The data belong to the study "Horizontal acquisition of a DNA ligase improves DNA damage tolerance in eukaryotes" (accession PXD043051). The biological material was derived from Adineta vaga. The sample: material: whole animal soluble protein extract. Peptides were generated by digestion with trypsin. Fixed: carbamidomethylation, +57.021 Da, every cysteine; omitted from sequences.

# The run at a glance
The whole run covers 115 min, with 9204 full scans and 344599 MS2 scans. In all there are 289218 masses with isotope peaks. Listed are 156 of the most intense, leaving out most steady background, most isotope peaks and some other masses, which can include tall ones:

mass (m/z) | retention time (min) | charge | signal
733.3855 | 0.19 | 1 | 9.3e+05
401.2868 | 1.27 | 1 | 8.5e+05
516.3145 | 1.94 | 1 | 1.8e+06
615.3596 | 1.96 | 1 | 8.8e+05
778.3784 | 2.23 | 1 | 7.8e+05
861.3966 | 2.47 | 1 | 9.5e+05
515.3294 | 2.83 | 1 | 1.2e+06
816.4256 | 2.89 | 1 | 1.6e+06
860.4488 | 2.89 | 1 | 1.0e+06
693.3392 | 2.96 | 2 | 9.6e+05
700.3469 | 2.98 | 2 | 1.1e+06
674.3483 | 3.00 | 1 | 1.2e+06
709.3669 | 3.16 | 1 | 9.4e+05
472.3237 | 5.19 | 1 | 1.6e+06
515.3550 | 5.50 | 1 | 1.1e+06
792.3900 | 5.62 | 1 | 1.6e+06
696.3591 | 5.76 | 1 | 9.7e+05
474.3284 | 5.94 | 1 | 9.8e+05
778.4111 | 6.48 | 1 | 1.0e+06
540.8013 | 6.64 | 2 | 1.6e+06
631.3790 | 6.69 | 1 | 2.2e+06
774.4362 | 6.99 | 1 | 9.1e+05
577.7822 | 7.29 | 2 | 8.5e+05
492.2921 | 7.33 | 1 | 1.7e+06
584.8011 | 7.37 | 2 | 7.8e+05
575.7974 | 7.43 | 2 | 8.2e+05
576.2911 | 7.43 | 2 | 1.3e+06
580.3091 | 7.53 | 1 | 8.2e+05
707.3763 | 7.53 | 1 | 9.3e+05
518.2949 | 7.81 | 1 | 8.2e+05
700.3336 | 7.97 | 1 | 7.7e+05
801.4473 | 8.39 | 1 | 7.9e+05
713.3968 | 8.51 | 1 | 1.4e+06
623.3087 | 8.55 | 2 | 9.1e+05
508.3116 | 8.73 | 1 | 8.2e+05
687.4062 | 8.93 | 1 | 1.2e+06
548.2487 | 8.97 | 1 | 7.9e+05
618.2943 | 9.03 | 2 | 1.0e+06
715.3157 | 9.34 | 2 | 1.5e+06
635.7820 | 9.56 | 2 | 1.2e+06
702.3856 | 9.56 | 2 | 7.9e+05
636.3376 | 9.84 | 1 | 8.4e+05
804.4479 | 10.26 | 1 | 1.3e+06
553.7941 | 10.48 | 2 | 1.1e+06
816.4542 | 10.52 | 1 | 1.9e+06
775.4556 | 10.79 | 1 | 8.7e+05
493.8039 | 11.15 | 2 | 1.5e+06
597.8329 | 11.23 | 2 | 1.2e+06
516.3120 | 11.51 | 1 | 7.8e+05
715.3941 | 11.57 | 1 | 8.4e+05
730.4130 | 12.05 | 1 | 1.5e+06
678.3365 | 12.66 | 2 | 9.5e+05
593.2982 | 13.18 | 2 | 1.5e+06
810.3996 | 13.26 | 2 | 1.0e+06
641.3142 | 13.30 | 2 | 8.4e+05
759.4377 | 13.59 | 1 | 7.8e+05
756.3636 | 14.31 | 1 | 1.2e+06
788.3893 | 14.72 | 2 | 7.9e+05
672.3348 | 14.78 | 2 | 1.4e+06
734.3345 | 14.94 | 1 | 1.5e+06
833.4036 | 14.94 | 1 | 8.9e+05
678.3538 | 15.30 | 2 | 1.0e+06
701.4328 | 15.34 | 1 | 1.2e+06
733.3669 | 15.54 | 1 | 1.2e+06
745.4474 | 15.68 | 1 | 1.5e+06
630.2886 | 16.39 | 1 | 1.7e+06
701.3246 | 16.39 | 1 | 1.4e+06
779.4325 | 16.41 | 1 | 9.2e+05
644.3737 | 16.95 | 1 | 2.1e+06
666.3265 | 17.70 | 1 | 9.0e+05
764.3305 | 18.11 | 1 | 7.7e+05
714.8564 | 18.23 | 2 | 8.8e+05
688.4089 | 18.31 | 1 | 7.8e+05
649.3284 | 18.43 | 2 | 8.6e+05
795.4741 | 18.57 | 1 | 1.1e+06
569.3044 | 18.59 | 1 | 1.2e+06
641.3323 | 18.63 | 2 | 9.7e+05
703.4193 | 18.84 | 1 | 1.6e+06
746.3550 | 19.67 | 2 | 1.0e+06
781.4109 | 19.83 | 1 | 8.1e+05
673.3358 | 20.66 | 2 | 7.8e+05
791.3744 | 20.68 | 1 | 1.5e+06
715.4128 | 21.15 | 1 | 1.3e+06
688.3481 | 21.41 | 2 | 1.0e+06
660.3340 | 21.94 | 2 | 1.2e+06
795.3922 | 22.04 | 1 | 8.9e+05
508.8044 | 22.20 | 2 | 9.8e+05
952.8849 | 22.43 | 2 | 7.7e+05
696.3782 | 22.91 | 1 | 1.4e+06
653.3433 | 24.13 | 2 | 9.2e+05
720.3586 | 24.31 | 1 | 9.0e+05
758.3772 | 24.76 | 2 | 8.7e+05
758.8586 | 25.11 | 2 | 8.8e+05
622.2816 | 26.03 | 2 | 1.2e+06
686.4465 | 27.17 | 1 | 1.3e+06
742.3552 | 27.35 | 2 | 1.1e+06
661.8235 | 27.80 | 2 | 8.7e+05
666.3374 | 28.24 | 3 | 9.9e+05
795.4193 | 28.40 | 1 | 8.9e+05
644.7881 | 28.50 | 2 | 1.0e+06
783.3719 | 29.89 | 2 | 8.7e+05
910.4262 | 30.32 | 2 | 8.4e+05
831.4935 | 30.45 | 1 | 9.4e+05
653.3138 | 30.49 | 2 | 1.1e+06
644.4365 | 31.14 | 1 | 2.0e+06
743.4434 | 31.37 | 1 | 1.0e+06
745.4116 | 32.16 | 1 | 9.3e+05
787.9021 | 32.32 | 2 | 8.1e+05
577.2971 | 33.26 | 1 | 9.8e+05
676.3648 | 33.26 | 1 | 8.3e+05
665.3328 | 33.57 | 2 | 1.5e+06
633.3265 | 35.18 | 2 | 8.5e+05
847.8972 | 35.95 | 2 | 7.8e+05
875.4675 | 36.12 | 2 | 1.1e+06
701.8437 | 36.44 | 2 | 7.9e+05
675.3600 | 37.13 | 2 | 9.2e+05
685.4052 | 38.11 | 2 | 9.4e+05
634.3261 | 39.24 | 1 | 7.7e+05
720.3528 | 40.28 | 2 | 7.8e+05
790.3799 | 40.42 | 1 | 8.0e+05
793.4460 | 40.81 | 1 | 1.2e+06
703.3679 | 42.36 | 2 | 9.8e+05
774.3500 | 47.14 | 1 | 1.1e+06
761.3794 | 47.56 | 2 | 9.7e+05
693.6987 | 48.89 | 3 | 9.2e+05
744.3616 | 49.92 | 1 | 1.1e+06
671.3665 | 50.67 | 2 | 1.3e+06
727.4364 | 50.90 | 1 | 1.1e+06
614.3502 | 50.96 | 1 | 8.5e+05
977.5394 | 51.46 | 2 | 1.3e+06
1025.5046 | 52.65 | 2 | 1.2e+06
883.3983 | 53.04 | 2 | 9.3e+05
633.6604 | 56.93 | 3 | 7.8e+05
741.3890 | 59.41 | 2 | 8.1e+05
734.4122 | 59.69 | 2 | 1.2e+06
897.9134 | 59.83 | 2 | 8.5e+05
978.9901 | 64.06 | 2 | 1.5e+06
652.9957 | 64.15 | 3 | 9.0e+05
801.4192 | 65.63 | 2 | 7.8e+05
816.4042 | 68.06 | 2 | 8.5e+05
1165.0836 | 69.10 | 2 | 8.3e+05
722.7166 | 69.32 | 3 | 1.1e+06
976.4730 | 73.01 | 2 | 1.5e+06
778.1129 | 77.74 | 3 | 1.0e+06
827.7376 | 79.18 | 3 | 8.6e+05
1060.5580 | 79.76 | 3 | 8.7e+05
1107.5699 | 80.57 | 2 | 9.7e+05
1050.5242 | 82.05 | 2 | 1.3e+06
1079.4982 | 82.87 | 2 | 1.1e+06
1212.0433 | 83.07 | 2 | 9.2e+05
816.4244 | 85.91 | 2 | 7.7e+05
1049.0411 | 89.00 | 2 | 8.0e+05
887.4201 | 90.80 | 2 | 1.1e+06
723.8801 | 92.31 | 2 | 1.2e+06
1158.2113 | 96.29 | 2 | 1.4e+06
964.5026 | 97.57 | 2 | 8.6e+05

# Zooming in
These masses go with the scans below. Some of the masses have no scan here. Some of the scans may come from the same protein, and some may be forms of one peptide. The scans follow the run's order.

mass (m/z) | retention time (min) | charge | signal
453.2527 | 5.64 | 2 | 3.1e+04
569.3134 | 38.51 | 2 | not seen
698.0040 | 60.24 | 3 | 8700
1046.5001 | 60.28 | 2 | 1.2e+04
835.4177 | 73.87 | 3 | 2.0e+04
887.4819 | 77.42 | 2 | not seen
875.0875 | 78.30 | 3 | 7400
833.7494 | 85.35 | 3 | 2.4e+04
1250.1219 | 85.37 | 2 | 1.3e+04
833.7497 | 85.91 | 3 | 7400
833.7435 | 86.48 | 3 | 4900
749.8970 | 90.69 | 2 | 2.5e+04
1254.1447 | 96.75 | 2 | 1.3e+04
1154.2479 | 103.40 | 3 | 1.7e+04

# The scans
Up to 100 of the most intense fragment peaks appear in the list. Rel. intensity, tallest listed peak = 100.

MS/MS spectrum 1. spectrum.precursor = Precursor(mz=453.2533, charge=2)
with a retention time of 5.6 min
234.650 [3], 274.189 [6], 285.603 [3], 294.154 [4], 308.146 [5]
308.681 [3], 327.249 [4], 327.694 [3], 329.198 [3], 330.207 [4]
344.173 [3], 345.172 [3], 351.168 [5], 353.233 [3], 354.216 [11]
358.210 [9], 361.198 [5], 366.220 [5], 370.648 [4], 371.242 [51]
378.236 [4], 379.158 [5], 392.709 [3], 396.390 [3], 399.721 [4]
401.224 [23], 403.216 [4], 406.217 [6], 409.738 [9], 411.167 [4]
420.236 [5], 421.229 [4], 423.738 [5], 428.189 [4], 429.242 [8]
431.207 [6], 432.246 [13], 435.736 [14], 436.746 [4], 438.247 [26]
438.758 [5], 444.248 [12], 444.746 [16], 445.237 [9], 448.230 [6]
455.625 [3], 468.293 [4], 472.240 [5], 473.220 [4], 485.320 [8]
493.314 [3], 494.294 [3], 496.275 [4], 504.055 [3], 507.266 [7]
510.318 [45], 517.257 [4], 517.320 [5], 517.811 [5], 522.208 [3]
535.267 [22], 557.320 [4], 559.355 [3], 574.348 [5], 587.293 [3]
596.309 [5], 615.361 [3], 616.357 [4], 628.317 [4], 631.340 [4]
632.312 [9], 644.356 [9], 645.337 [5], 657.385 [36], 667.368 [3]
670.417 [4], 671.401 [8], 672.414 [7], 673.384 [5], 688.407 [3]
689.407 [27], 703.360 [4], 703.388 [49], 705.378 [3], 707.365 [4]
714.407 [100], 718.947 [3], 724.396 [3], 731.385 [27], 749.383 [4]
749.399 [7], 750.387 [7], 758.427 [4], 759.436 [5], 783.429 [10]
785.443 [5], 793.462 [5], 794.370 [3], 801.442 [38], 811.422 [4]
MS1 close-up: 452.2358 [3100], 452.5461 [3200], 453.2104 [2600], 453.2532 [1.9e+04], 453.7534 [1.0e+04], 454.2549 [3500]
Matches:
1. SSGFRPVR	medium
From: MI domain-containing protein (XAT740_LOCUS23616, A0A814W6K2, Adineta ricciae), if the peptide is right
Annotated peaks:
274.189: y2
371.242: y3
366.220: y6²⁺
409.738: y7²⁺
379.158: b4
535.267: b5
632.312: b6
731.385: b7
353.233: y3-H2O
354.216: y3-NH3
510.318: y4-NH3
657.385: y5-NH3
329.198: y5-NH3²⁺
714.407: y6-NH3
801.442: y7-NH3
401.224: y7-NH3²⁺
517.257: b5-H2O
308.146: b6-NH3²⁺
351.168: a4
507.266: a5
703.388: a7
444.248: parent-H2O²⁺
444.746: parent-NH3²⁺
361.198: internal GFR
448.230: internal SGFR

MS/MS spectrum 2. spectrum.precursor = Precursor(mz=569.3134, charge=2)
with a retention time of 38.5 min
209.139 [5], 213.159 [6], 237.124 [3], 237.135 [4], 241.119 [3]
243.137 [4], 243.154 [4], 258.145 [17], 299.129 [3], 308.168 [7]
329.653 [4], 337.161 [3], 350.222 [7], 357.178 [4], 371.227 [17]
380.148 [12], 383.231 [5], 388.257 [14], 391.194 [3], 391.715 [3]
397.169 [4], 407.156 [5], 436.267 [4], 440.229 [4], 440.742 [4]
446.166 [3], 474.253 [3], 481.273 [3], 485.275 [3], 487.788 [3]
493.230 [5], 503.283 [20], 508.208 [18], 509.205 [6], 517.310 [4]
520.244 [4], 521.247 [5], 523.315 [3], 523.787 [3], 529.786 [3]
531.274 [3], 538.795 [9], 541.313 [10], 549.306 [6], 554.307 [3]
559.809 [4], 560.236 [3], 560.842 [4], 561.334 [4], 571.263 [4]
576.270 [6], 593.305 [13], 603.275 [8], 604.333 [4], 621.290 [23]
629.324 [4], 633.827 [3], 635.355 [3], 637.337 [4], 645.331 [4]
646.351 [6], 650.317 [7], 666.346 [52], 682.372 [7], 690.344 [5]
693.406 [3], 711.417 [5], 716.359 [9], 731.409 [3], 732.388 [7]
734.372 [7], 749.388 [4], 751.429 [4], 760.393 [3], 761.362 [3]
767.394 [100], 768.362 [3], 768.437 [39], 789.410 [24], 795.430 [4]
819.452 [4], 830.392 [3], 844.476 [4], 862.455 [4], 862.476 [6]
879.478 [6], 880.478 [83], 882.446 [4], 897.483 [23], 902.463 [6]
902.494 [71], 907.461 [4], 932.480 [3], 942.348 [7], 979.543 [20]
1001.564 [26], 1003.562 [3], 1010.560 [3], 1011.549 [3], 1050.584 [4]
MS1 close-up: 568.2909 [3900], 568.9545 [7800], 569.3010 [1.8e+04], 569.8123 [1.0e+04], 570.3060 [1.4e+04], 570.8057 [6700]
Matches:
1. SAVITYDQLK	high
From: MI domain-containing protein (XAT740_LOCUS23616, A0A814W6K2, Adineta ricciae)
Annotated peaks:
388.257: y3
503.283: y4
666.346: y5
767.394: y6
880.478: y7
440.742: y7²⁺
979.543: y8
1050.584: y9
258.145: b3
371.227: b4
485.275: y4-H2O
749.388: y6-H2O
481.273: y8-H2O²⁺
357.178: internal DQL
380.148: internal TYD
407.156: internal YDQ
493.230: internal ITYD
508.208: internal TYDQ
520.244: internal YDQL

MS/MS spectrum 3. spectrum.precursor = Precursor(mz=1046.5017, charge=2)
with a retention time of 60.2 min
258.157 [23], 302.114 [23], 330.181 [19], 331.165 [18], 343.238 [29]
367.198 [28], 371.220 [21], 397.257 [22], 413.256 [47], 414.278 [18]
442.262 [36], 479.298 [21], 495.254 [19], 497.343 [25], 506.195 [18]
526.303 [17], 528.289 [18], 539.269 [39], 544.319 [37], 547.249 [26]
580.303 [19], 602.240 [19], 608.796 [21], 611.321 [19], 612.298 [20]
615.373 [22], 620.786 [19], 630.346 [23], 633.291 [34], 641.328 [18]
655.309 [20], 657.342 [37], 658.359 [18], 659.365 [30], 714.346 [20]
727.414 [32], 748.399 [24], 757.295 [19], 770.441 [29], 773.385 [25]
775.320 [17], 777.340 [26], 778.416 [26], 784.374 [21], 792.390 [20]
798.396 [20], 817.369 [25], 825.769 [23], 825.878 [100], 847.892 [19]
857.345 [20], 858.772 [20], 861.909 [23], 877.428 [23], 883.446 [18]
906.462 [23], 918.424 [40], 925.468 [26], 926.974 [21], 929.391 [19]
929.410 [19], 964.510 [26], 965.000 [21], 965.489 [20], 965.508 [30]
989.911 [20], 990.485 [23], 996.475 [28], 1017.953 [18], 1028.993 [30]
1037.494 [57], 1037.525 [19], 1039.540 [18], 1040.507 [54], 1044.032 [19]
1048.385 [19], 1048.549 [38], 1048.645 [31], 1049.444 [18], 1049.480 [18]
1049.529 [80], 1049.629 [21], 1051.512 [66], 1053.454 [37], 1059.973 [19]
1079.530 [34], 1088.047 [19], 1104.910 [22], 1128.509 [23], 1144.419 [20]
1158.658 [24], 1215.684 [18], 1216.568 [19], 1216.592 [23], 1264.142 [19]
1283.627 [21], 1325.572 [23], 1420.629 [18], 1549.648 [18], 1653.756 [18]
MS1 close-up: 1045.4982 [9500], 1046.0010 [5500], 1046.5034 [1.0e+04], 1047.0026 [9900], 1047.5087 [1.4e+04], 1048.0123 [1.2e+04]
Matches:
1. TGVLATM[+15.9949]ADHDWYAQQIR	fairly high
From: 3'(2'),5'-bisphosphate nucleotidase 1 (XAT740_LOCUS50019, A0A816CBU0, Adineta ricciae)
Annotated peaks:
544.319: y4
778.416: y6
964.510: y7
1079.530: y8
1216.592: y9
608.796: y9²⁺
825.878: y13²⁺
442.262: b5
1128.509: b11
817.369: y13-NH3²⁺
1037.494: parent-H2O²⁺
965.508: y7 13C

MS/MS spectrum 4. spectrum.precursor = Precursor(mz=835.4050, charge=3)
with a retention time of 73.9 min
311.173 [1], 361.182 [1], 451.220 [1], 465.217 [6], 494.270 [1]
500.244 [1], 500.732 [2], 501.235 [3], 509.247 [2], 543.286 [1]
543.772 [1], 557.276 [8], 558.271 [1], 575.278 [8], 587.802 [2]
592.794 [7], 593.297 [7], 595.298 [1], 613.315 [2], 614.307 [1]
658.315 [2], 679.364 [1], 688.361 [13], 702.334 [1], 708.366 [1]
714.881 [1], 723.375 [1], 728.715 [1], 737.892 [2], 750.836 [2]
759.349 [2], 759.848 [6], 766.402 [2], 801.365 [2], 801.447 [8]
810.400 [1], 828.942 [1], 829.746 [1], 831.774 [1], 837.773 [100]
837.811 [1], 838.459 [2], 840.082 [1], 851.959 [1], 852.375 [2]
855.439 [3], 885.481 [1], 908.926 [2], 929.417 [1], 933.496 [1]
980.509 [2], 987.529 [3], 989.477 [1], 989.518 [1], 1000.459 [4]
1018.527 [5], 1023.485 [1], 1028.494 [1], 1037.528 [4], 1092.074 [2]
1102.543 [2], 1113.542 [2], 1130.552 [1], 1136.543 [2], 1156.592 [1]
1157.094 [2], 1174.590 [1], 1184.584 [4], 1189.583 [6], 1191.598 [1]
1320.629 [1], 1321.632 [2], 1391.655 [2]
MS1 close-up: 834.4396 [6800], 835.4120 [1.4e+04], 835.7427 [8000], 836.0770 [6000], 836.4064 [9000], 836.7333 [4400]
Matches:
1. QH[+15.9949]NISTTQALAMSDWLLDVDAR with an M+3 precursor	medium
2. QHN[+0.9840]ISTTQALAM[+15.9949]SDWLLDVDAR with an M+2 precursor	very low
From: Pyruvate kinase (EDS130_LOCUS14650, A0A815SXH2, Adineta ricciae)
Annotated peaks for the leading candidate:
361.182: y3
575.278: y5
688.361: y6
801.447: y7
987.529: y8
494.270: y8²⁺
1102.543: y9
1189.583: y10
595.298: y10²⁺
1320.629: y11
1391.655: y12
509.247: b4
557.276: y5-H2O
1321.632: y11 13C

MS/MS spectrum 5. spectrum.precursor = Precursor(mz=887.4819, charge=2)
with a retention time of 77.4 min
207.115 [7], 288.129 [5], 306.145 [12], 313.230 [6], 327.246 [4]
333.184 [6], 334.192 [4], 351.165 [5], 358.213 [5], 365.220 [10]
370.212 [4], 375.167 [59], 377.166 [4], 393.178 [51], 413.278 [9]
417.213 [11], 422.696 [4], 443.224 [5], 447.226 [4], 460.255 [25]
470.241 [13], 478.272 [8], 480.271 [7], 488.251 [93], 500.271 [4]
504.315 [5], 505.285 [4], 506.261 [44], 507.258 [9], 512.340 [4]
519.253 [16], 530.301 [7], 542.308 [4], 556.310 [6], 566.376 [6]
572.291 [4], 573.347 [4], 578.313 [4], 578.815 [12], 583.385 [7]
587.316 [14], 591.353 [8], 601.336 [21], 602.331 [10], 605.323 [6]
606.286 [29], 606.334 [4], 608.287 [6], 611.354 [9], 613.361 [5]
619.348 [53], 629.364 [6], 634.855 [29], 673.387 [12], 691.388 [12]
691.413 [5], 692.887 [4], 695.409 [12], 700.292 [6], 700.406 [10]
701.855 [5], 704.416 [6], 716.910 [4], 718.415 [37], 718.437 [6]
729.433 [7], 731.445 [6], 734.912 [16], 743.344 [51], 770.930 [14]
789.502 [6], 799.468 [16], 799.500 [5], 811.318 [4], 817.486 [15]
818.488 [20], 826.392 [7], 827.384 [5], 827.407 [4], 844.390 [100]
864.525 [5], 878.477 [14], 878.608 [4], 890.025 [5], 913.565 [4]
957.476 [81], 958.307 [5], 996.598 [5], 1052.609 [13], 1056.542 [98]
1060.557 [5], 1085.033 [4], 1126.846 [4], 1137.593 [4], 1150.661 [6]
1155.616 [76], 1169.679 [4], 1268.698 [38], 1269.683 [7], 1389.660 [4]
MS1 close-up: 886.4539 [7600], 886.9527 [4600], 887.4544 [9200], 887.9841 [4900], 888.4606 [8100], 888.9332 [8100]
Matches:
1. SFASIIVVLTHSGESAR	high
From: Pyruvate kinase (EDS130_LOCUS14650, A0A815SXH2, Adineta ricciae)
Annotated peaks:
333.184: y3
519.253: y5
606.286: y6
743.344: y7
844.390: y8
422.696: y8²⁺
957.476: y9
1056.542: y10
1155.616: y11
578.313: y11²⁺
1268.698: y12
634.855: y12²⁺
691.388: y13²⁺
734.912: y14²⁺
306.145: b3
393.178: b4
506.261: b5
619.348: b6
718.415: b7
817.486: b8
826.392: y8-H2O
470.241: y9-H2O²⁺
1137.593: y11-H2O
375.167: b4-H2O
488.251: b5-H2O
601.336: b6-H2O
700.406: b7-H2O
799.468: b8-H2O
1150.661: b11-H2O
207.115: a2
591.353: a6
878.477: parent-H2O²⁺
413.278: internal SIIV

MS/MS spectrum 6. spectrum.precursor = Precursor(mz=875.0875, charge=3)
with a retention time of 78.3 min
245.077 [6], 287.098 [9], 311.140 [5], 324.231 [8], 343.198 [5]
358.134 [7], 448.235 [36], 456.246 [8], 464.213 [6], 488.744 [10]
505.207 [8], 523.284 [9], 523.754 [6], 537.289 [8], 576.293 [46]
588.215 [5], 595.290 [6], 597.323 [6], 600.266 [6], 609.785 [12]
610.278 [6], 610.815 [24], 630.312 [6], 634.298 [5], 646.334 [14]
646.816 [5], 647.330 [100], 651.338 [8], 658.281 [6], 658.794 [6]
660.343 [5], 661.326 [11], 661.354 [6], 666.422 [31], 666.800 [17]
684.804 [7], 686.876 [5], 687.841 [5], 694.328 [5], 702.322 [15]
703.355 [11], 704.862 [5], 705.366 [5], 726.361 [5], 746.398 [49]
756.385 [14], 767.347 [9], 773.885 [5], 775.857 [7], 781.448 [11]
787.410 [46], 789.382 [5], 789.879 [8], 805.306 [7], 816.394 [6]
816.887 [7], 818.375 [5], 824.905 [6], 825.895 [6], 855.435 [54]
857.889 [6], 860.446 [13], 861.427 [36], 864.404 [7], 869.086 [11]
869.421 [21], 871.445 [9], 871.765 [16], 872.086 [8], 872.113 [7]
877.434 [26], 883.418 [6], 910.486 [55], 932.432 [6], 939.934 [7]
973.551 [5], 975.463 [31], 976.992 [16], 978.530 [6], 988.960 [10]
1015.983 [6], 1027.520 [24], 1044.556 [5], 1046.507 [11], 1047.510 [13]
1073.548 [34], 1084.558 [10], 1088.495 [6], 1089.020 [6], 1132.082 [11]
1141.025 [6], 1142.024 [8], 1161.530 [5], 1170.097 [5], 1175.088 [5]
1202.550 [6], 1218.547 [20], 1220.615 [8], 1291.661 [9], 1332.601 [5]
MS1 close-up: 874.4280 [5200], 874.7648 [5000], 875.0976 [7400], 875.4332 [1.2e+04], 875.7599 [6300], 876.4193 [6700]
Matches:
1. DVKPLIDEYFANGDANDVAQCLR	high
From: MI domain-containing protein (XAT740_LOCUS23616, A0A814W6K2, Adineta ricciae)
Annotated peaks:
448.235: y3
576.293: y4
647.330: y5
746.398: y6
861.427: y7
975.463: y8
1046.507: y9
523.754: y9²⁺
1161.530: y10
1218.547: y11
609.785: y11²⁺
1332.601: y12
666.800: y12²⁺
702.322: y13²⁺
775.857: y14²⁺
1141.025: y20²⁺
343.198: b3
666.422: b6
781.448: b7
910.486: b8
1073.548: b9
537.289: b9²⁺
1220.615: b10
610.815: b10²⁺
1291.661: b11
646.334: b11²⁺
703.355: b12²⁺
789.382: b14²⁺
824.905: b15²⁺
988.960: b18²⁺
1088.495: b20²⁺
630.312: y5-NH3
658.281: y12-NH3²⁺
767.347: y14-NH3²⁺
816.394: b15-NH3²⁺
1015.983: b19-NH3²⁺
869.086: parent-H2O³⁺
869.421: parent-NH3³⁺
245.077: internal DE
287.098: internal NGD
311.140: internal YF
324.231: internal PLI
358.134: internal ANGD
789.879: b14²⁺ 13C
1047.510: y9 13C

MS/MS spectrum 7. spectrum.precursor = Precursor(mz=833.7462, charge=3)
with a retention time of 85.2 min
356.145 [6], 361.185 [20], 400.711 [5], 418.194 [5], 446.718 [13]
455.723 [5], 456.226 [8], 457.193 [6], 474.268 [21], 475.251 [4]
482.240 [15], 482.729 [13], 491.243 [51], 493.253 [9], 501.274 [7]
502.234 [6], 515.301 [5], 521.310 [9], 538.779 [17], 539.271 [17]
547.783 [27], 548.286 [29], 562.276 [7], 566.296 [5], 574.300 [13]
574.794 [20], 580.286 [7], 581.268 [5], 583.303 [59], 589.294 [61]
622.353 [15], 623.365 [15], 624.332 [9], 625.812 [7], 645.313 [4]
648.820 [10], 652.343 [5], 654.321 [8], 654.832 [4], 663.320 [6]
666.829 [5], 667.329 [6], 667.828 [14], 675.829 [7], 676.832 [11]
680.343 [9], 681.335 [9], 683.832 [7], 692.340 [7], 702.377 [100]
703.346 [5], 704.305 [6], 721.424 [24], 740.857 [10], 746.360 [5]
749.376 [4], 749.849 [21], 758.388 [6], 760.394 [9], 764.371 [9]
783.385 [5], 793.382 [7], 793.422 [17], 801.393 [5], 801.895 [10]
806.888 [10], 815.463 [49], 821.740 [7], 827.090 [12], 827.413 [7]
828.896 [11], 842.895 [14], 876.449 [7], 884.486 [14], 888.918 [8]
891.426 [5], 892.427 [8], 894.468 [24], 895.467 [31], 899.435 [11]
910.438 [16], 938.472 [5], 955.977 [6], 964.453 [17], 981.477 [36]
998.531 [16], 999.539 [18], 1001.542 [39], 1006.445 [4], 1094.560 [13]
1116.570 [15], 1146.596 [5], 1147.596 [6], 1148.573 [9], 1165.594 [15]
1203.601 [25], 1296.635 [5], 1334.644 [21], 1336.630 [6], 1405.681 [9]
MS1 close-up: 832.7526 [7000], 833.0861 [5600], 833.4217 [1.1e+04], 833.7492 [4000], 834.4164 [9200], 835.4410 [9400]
Matches: none found

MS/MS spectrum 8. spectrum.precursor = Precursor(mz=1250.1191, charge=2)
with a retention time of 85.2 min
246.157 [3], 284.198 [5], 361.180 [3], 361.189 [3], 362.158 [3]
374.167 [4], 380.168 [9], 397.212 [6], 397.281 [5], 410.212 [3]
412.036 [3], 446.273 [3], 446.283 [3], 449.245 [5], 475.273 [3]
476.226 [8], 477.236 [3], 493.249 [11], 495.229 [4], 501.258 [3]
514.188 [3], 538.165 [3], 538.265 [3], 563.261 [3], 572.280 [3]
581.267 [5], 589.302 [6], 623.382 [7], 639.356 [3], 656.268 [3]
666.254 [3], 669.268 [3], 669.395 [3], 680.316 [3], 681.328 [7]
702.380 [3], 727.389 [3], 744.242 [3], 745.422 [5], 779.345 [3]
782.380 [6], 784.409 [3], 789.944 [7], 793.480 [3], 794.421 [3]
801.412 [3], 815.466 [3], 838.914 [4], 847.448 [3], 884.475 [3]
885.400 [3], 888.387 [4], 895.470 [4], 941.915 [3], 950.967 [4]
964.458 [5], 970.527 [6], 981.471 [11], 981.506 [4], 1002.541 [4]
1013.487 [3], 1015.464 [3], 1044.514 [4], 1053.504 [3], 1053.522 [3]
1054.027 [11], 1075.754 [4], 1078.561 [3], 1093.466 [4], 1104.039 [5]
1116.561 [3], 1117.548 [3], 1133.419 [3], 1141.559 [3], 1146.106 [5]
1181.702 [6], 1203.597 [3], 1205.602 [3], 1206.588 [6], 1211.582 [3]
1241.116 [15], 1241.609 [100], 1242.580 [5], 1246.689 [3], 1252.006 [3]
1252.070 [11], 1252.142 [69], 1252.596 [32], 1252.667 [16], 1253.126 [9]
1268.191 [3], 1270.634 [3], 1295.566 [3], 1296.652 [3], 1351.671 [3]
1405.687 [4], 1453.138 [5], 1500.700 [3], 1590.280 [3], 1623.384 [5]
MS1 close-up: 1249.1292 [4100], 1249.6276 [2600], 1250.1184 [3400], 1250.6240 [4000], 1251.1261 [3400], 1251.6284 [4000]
Matches: unidentified

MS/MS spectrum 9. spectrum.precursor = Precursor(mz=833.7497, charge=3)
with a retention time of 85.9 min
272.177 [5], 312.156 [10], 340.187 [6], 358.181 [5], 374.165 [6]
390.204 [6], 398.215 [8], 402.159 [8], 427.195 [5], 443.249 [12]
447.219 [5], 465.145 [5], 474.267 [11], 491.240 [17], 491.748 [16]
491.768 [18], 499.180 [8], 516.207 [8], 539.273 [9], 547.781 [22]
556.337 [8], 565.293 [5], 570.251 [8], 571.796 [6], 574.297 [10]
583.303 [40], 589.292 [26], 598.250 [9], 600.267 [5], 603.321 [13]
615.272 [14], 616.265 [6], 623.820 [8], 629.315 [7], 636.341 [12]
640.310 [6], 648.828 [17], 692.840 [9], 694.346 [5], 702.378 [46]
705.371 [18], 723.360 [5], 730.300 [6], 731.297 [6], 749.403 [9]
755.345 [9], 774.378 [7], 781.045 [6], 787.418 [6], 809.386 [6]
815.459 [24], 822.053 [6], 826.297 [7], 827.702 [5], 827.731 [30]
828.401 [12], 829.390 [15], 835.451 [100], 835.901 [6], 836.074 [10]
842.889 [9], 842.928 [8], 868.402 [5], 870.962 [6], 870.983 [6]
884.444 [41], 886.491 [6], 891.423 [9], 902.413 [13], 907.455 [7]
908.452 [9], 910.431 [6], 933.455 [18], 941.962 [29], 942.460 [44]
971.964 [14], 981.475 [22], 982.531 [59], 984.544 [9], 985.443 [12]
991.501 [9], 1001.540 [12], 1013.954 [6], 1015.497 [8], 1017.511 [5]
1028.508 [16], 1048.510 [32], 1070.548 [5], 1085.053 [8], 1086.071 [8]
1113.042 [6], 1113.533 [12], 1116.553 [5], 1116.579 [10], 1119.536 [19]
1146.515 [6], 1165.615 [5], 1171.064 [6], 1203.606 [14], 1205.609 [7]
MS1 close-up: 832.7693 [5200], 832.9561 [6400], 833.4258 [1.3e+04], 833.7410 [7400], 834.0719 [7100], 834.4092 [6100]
Matches: unidentified

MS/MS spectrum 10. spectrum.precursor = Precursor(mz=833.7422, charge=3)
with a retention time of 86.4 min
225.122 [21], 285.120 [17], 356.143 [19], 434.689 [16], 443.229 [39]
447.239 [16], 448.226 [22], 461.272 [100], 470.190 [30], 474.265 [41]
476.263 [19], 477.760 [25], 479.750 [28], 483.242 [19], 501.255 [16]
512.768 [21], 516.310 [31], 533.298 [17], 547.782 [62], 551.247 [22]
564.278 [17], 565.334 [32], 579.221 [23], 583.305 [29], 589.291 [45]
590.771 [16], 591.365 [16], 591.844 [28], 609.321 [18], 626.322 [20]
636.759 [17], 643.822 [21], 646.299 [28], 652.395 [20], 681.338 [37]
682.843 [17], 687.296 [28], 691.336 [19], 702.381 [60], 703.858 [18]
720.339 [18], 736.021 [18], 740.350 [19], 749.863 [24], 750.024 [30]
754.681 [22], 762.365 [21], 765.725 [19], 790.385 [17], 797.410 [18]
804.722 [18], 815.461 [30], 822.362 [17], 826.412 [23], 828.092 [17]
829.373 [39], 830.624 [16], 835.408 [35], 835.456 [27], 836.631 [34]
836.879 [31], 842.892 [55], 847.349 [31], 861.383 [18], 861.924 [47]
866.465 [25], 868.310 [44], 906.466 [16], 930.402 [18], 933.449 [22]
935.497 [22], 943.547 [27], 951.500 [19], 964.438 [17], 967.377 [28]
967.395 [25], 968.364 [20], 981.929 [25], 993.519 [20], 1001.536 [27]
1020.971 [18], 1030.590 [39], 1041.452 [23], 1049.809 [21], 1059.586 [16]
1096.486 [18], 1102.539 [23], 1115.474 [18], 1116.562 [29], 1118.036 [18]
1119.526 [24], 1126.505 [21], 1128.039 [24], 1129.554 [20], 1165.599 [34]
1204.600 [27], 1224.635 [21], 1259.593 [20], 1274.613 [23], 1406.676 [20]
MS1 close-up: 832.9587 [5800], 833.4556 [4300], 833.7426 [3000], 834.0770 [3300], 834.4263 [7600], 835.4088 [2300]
Matches:
1. QHNISTTQALAMSDWLLDVD[+14.0157]AR	very low
From: Pyruvate kinase (EDS130_LOCUS14650, A0A815SXH2, Adineta ricciae), if the peptide is right
Annotated peaks:
474.265: y4
589.291: y5
702.381: y6
815.461: y7
1001.536: y8
1116.562: y9
681.338: b6
547.782: b10²⁺
1165.599: b11
583.305: b11²⁺
749.863: b14²⁺
842.892: b15²⁺
964.438: b9-NH3

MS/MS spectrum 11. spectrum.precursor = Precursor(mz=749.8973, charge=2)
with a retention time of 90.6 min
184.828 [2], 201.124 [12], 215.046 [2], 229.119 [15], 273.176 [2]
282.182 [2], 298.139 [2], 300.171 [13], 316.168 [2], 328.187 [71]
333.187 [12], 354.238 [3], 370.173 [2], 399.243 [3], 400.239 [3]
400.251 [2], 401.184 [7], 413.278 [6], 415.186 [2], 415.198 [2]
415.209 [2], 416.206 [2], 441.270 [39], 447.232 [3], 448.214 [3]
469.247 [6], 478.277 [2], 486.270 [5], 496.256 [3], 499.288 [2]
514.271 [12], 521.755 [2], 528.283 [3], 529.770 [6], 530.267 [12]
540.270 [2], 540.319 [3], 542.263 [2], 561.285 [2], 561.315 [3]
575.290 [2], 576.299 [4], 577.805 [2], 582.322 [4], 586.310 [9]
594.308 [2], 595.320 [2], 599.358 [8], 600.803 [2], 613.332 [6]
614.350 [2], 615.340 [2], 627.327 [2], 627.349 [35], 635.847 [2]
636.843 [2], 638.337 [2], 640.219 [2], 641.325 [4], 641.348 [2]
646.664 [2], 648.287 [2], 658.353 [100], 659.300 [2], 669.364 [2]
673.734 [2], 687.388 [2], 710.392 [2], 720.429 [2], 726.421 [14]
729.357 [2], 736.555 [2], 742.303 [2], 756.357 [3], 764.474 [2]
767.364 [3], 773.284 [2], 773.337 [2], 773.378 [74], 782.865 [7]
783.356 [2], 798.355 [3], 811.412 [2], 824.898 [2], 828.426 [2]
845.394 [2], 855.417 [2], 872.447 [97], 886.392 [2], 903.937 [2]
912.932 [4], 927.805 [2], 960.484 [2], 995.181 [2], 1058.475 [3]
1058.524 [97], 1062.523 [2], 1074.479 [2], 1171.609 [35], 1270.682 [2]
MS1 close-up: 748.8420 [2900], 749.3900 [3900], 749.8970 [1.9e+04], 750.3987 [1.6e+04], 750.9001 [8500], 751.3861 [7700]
Matches:
1. DLVIWVDPLDGTR	high
From: 3'(2'),5'-bisphosphate nucleotidase 1 (XAT740_LOCUS50019, A0A816CBU0, Adineta ricciae)
Annotated peaks:
333.187: y3
448.214: y4
658.353: y6
773.378: y7
872.447: y8
1058.524: y9
529.770: y9²⁺
1171.609: y10
586.310: y10²⁺
1270.682: y11
635.847: y11²⁺
229.119: b2
328.187: b3
441.270: b4
627.349: b5
726.421: b6
641.325: y6-NH3
756.357: y7-NH3
855.417: y8-NH3
627.327: y11-NH3²⁺
201.124: a2
413.278: a4
599.358: a5
300.171: internal IW
401.184: internal WVD

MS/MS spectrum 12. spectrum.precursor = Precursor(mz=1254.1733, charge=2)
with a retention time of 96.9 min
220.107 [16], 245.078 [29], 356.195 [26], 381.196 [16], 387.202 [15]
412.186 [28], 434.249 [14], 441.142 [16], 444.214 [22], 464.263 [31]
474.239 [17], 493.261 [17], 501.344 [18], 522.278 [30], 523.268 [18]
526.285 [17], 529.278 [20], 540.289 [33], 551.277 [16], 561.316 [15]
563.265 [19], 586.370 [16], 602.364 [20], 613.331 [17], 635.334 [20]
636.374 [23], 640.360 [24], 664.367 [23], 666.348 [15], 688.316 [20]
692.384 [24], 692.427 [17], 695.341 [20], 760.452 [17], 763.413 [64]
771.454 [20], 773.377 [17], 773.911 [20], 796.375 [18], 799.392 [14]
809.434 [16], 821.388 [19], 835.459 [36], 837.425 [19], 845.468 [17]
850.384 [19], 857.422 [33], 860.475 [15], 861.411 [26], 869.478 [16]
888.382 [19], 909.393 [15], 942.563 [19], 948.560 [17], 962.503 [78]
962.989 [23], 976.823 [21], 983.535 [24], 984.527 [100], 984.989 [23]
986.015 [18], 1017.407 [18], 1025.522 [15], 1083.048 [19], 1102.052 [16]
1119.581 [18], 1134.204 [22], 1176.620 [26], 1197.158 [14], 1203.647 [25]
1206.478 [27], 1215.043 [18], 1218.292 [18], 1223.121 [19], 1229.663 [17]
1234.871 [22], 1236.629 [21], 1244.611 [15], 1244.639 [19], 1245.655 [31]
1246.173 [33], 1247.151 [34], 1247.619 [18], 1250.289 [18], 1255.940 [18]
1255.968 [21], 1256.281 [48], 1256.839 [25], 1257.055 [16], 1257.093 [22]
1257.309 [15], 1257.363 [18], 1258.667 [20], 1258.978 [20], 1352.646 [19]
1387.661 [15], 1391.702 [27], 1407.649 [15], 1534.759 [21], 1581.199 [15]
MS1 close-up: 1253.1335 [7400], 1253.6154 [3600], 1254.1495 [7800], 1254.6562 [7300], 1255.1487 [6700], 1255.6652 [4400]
Matches:
1. YFTKPPLDQIQSAAIAAVEAAFR	fairly high
From: Pyruvate kinase (EDS130_LOCUS14650, A0A815SXH2, Adineta ricciae)
Annotated peaks:
464.263: y4
692.384: y6
763.413: y7
1176.620: y12
984.527: y19²⁺
412.186: b3
540.289: b4
962.503: b8
1203.647: b10
666.348: b11²⁺
522.278: b4-H2O
1245.655: parent-NH3²⁺
664.367: internal PPLDQI

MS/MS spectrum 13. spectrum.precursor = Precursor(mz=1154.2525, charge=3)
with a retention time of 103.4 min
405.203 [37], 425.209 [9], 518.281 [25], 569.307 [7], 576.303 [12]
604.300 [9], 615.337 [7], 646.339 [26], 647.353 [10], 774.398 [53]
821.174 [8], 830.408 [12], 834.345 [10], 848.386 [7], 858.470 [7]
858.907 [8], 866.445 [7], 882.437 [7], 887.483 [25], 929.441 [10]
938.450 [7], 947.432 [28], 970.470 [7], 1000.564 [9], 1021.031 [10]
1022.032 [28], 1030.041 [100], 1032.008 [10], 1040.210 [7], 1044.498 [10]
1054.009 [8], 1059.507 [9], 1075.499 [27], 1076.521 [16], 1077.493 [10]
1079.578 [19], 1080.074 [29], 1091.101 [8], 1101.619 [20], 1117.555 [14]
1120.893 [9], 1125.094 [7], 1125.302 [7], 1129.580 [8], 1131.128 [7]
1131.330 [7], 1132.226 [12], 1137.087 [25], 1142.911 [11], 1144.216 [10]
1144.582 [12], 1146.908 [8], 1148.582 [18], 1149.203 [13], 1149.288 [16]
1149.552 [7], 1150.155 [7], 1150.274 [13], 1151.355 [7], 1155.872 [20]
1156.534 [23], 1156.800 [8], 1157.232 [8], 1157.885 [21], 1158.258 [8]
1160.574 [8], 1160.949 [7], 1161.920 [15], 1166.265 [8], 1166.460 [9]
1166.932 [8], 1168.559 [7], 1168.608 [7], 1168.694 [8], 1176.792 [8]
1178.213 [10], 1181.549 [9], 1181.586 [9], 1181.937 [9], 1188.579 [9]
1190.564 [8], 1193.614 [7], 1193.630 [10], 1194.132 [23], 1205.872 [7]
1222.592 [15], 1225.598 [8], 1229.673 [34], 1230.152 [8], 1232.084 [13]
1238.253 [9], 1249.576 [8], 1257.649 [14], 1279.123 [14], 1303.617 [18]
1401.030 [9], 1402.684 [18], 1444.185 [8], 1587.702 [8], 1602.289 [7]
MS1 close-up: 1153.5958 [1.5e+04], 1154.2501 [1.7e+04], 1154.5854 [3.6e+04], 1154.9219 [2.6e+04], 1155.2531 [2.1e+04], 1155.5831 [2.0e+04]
Matches:
1. LFDDIDDIQLDVPNVYEQLQTLLKQLEDK	fairly high
From: MI domain-containing protein (XAT740_LOCUS23616, A0A814W6K2, Adineta ricciae)
Annotated peaks:
1030.041: y17²⁺
1079.578: y18²⁺
1137.087: y19²⁺
1193.630: y20²⁺
604.300: b5
834.345: b7
947.432: b8
1075.499: b9
1188.579: b10
1303.617: b11
1402.684: b12
866.445: y14-NH3²⁺
929.441: b8-H2O
576.303: a5
1160.574: a10
1148.582: parent-NH3³⁺
1080.074: y18²⁺ 13C
1194.132: y20²⁺ 13C

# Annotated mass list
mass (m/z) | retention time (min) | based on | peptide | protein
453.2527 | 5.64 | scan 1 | SSGFRPVR (uncertain) | MI domain-containing protein (A0A814W6K2), if the peptide is right
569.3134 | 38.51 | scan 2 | SAVITYDQLK | MI domain-containing protein (A0A814W6K2)
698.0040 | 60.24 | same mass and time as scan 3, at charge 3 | TGVLATM[+15.9949]ADHDWYAQQIR | 3'(2'),5'-bisphosphate nucleotidase 1 (A0A816CBU0)
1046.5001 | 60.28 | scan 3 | TGVLATM[+15.9949]ADHDWYAQQIR | 3'(2'),5'-bisphosphate nucleotidase 1 (A0A816CBU0)
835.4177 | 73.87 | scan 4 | QH[+15.9949]NISTTQALAMSDWLLDVDAR with an M+3 precursor (modification uncertain) | Pyruvate kinase (A0A815SXH2)
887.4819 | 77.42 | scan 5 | SFASIIVVLTHSGESAR | Pyruvate kinase (A0A815SXH2)
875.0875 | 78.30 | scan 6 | DVKPLIDEYFANGDANDVAQCLR | MI domain-containing protein (A0A814W6K2)
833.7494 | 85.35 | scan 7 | unassigned | -
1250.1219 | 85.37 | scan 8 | unassigned | -
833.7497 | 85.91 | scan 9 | unassigned | -
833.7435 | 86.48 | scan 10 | QHNISTTQALAMSDWLLDVD[+14.0157]AR (only a guess) | Pyruvate kinase (A0A815SXH2), if the peptide is right
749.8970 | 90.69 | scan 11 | DLVIWVDPLDGTR | 3'(2'),5'-bisphosphate nucleotidase 1 (A0A816CBU0)
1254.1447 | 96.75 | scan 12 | YFTKPPLDQIQSAAIAAVEAAFR | Pyruvate kinase (A0A815SXH2)
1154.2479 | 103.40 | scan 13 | LFDDIDDIQLDVPNVYEQLQTLLKQLEDK | MI domain-containing protein (A0A814W6K2)

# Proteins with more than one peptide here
- Scans 2, 6 and 13: 3 peptides of MI domain-containing protein (XAT740_LOCUS23616, A0A814W6K2, Adineta ricciae). These scans cover residues 162-184, 392-401 and 407-435 of its 466 residues. Scan 1 may belong here too.
- Scans 3 and 11: 2 peptides of 3'(2'),5'-bisphosphate nucleotidase 1 (XAT740_LOCUS50019, A0A816CBU0, Adineta ricciae). These scans cover residues 443-455 and 611-628 of its 634 residues.
- Scans 4, 5 and 12: 3 peptides of Pyruvate kinase (EDS130_LOCUS14650, A0A815SXH2, Adineta ricciae). These scans cover residues 449-488 and 555-576 of its 618 residues. Scan 10 may belong here too.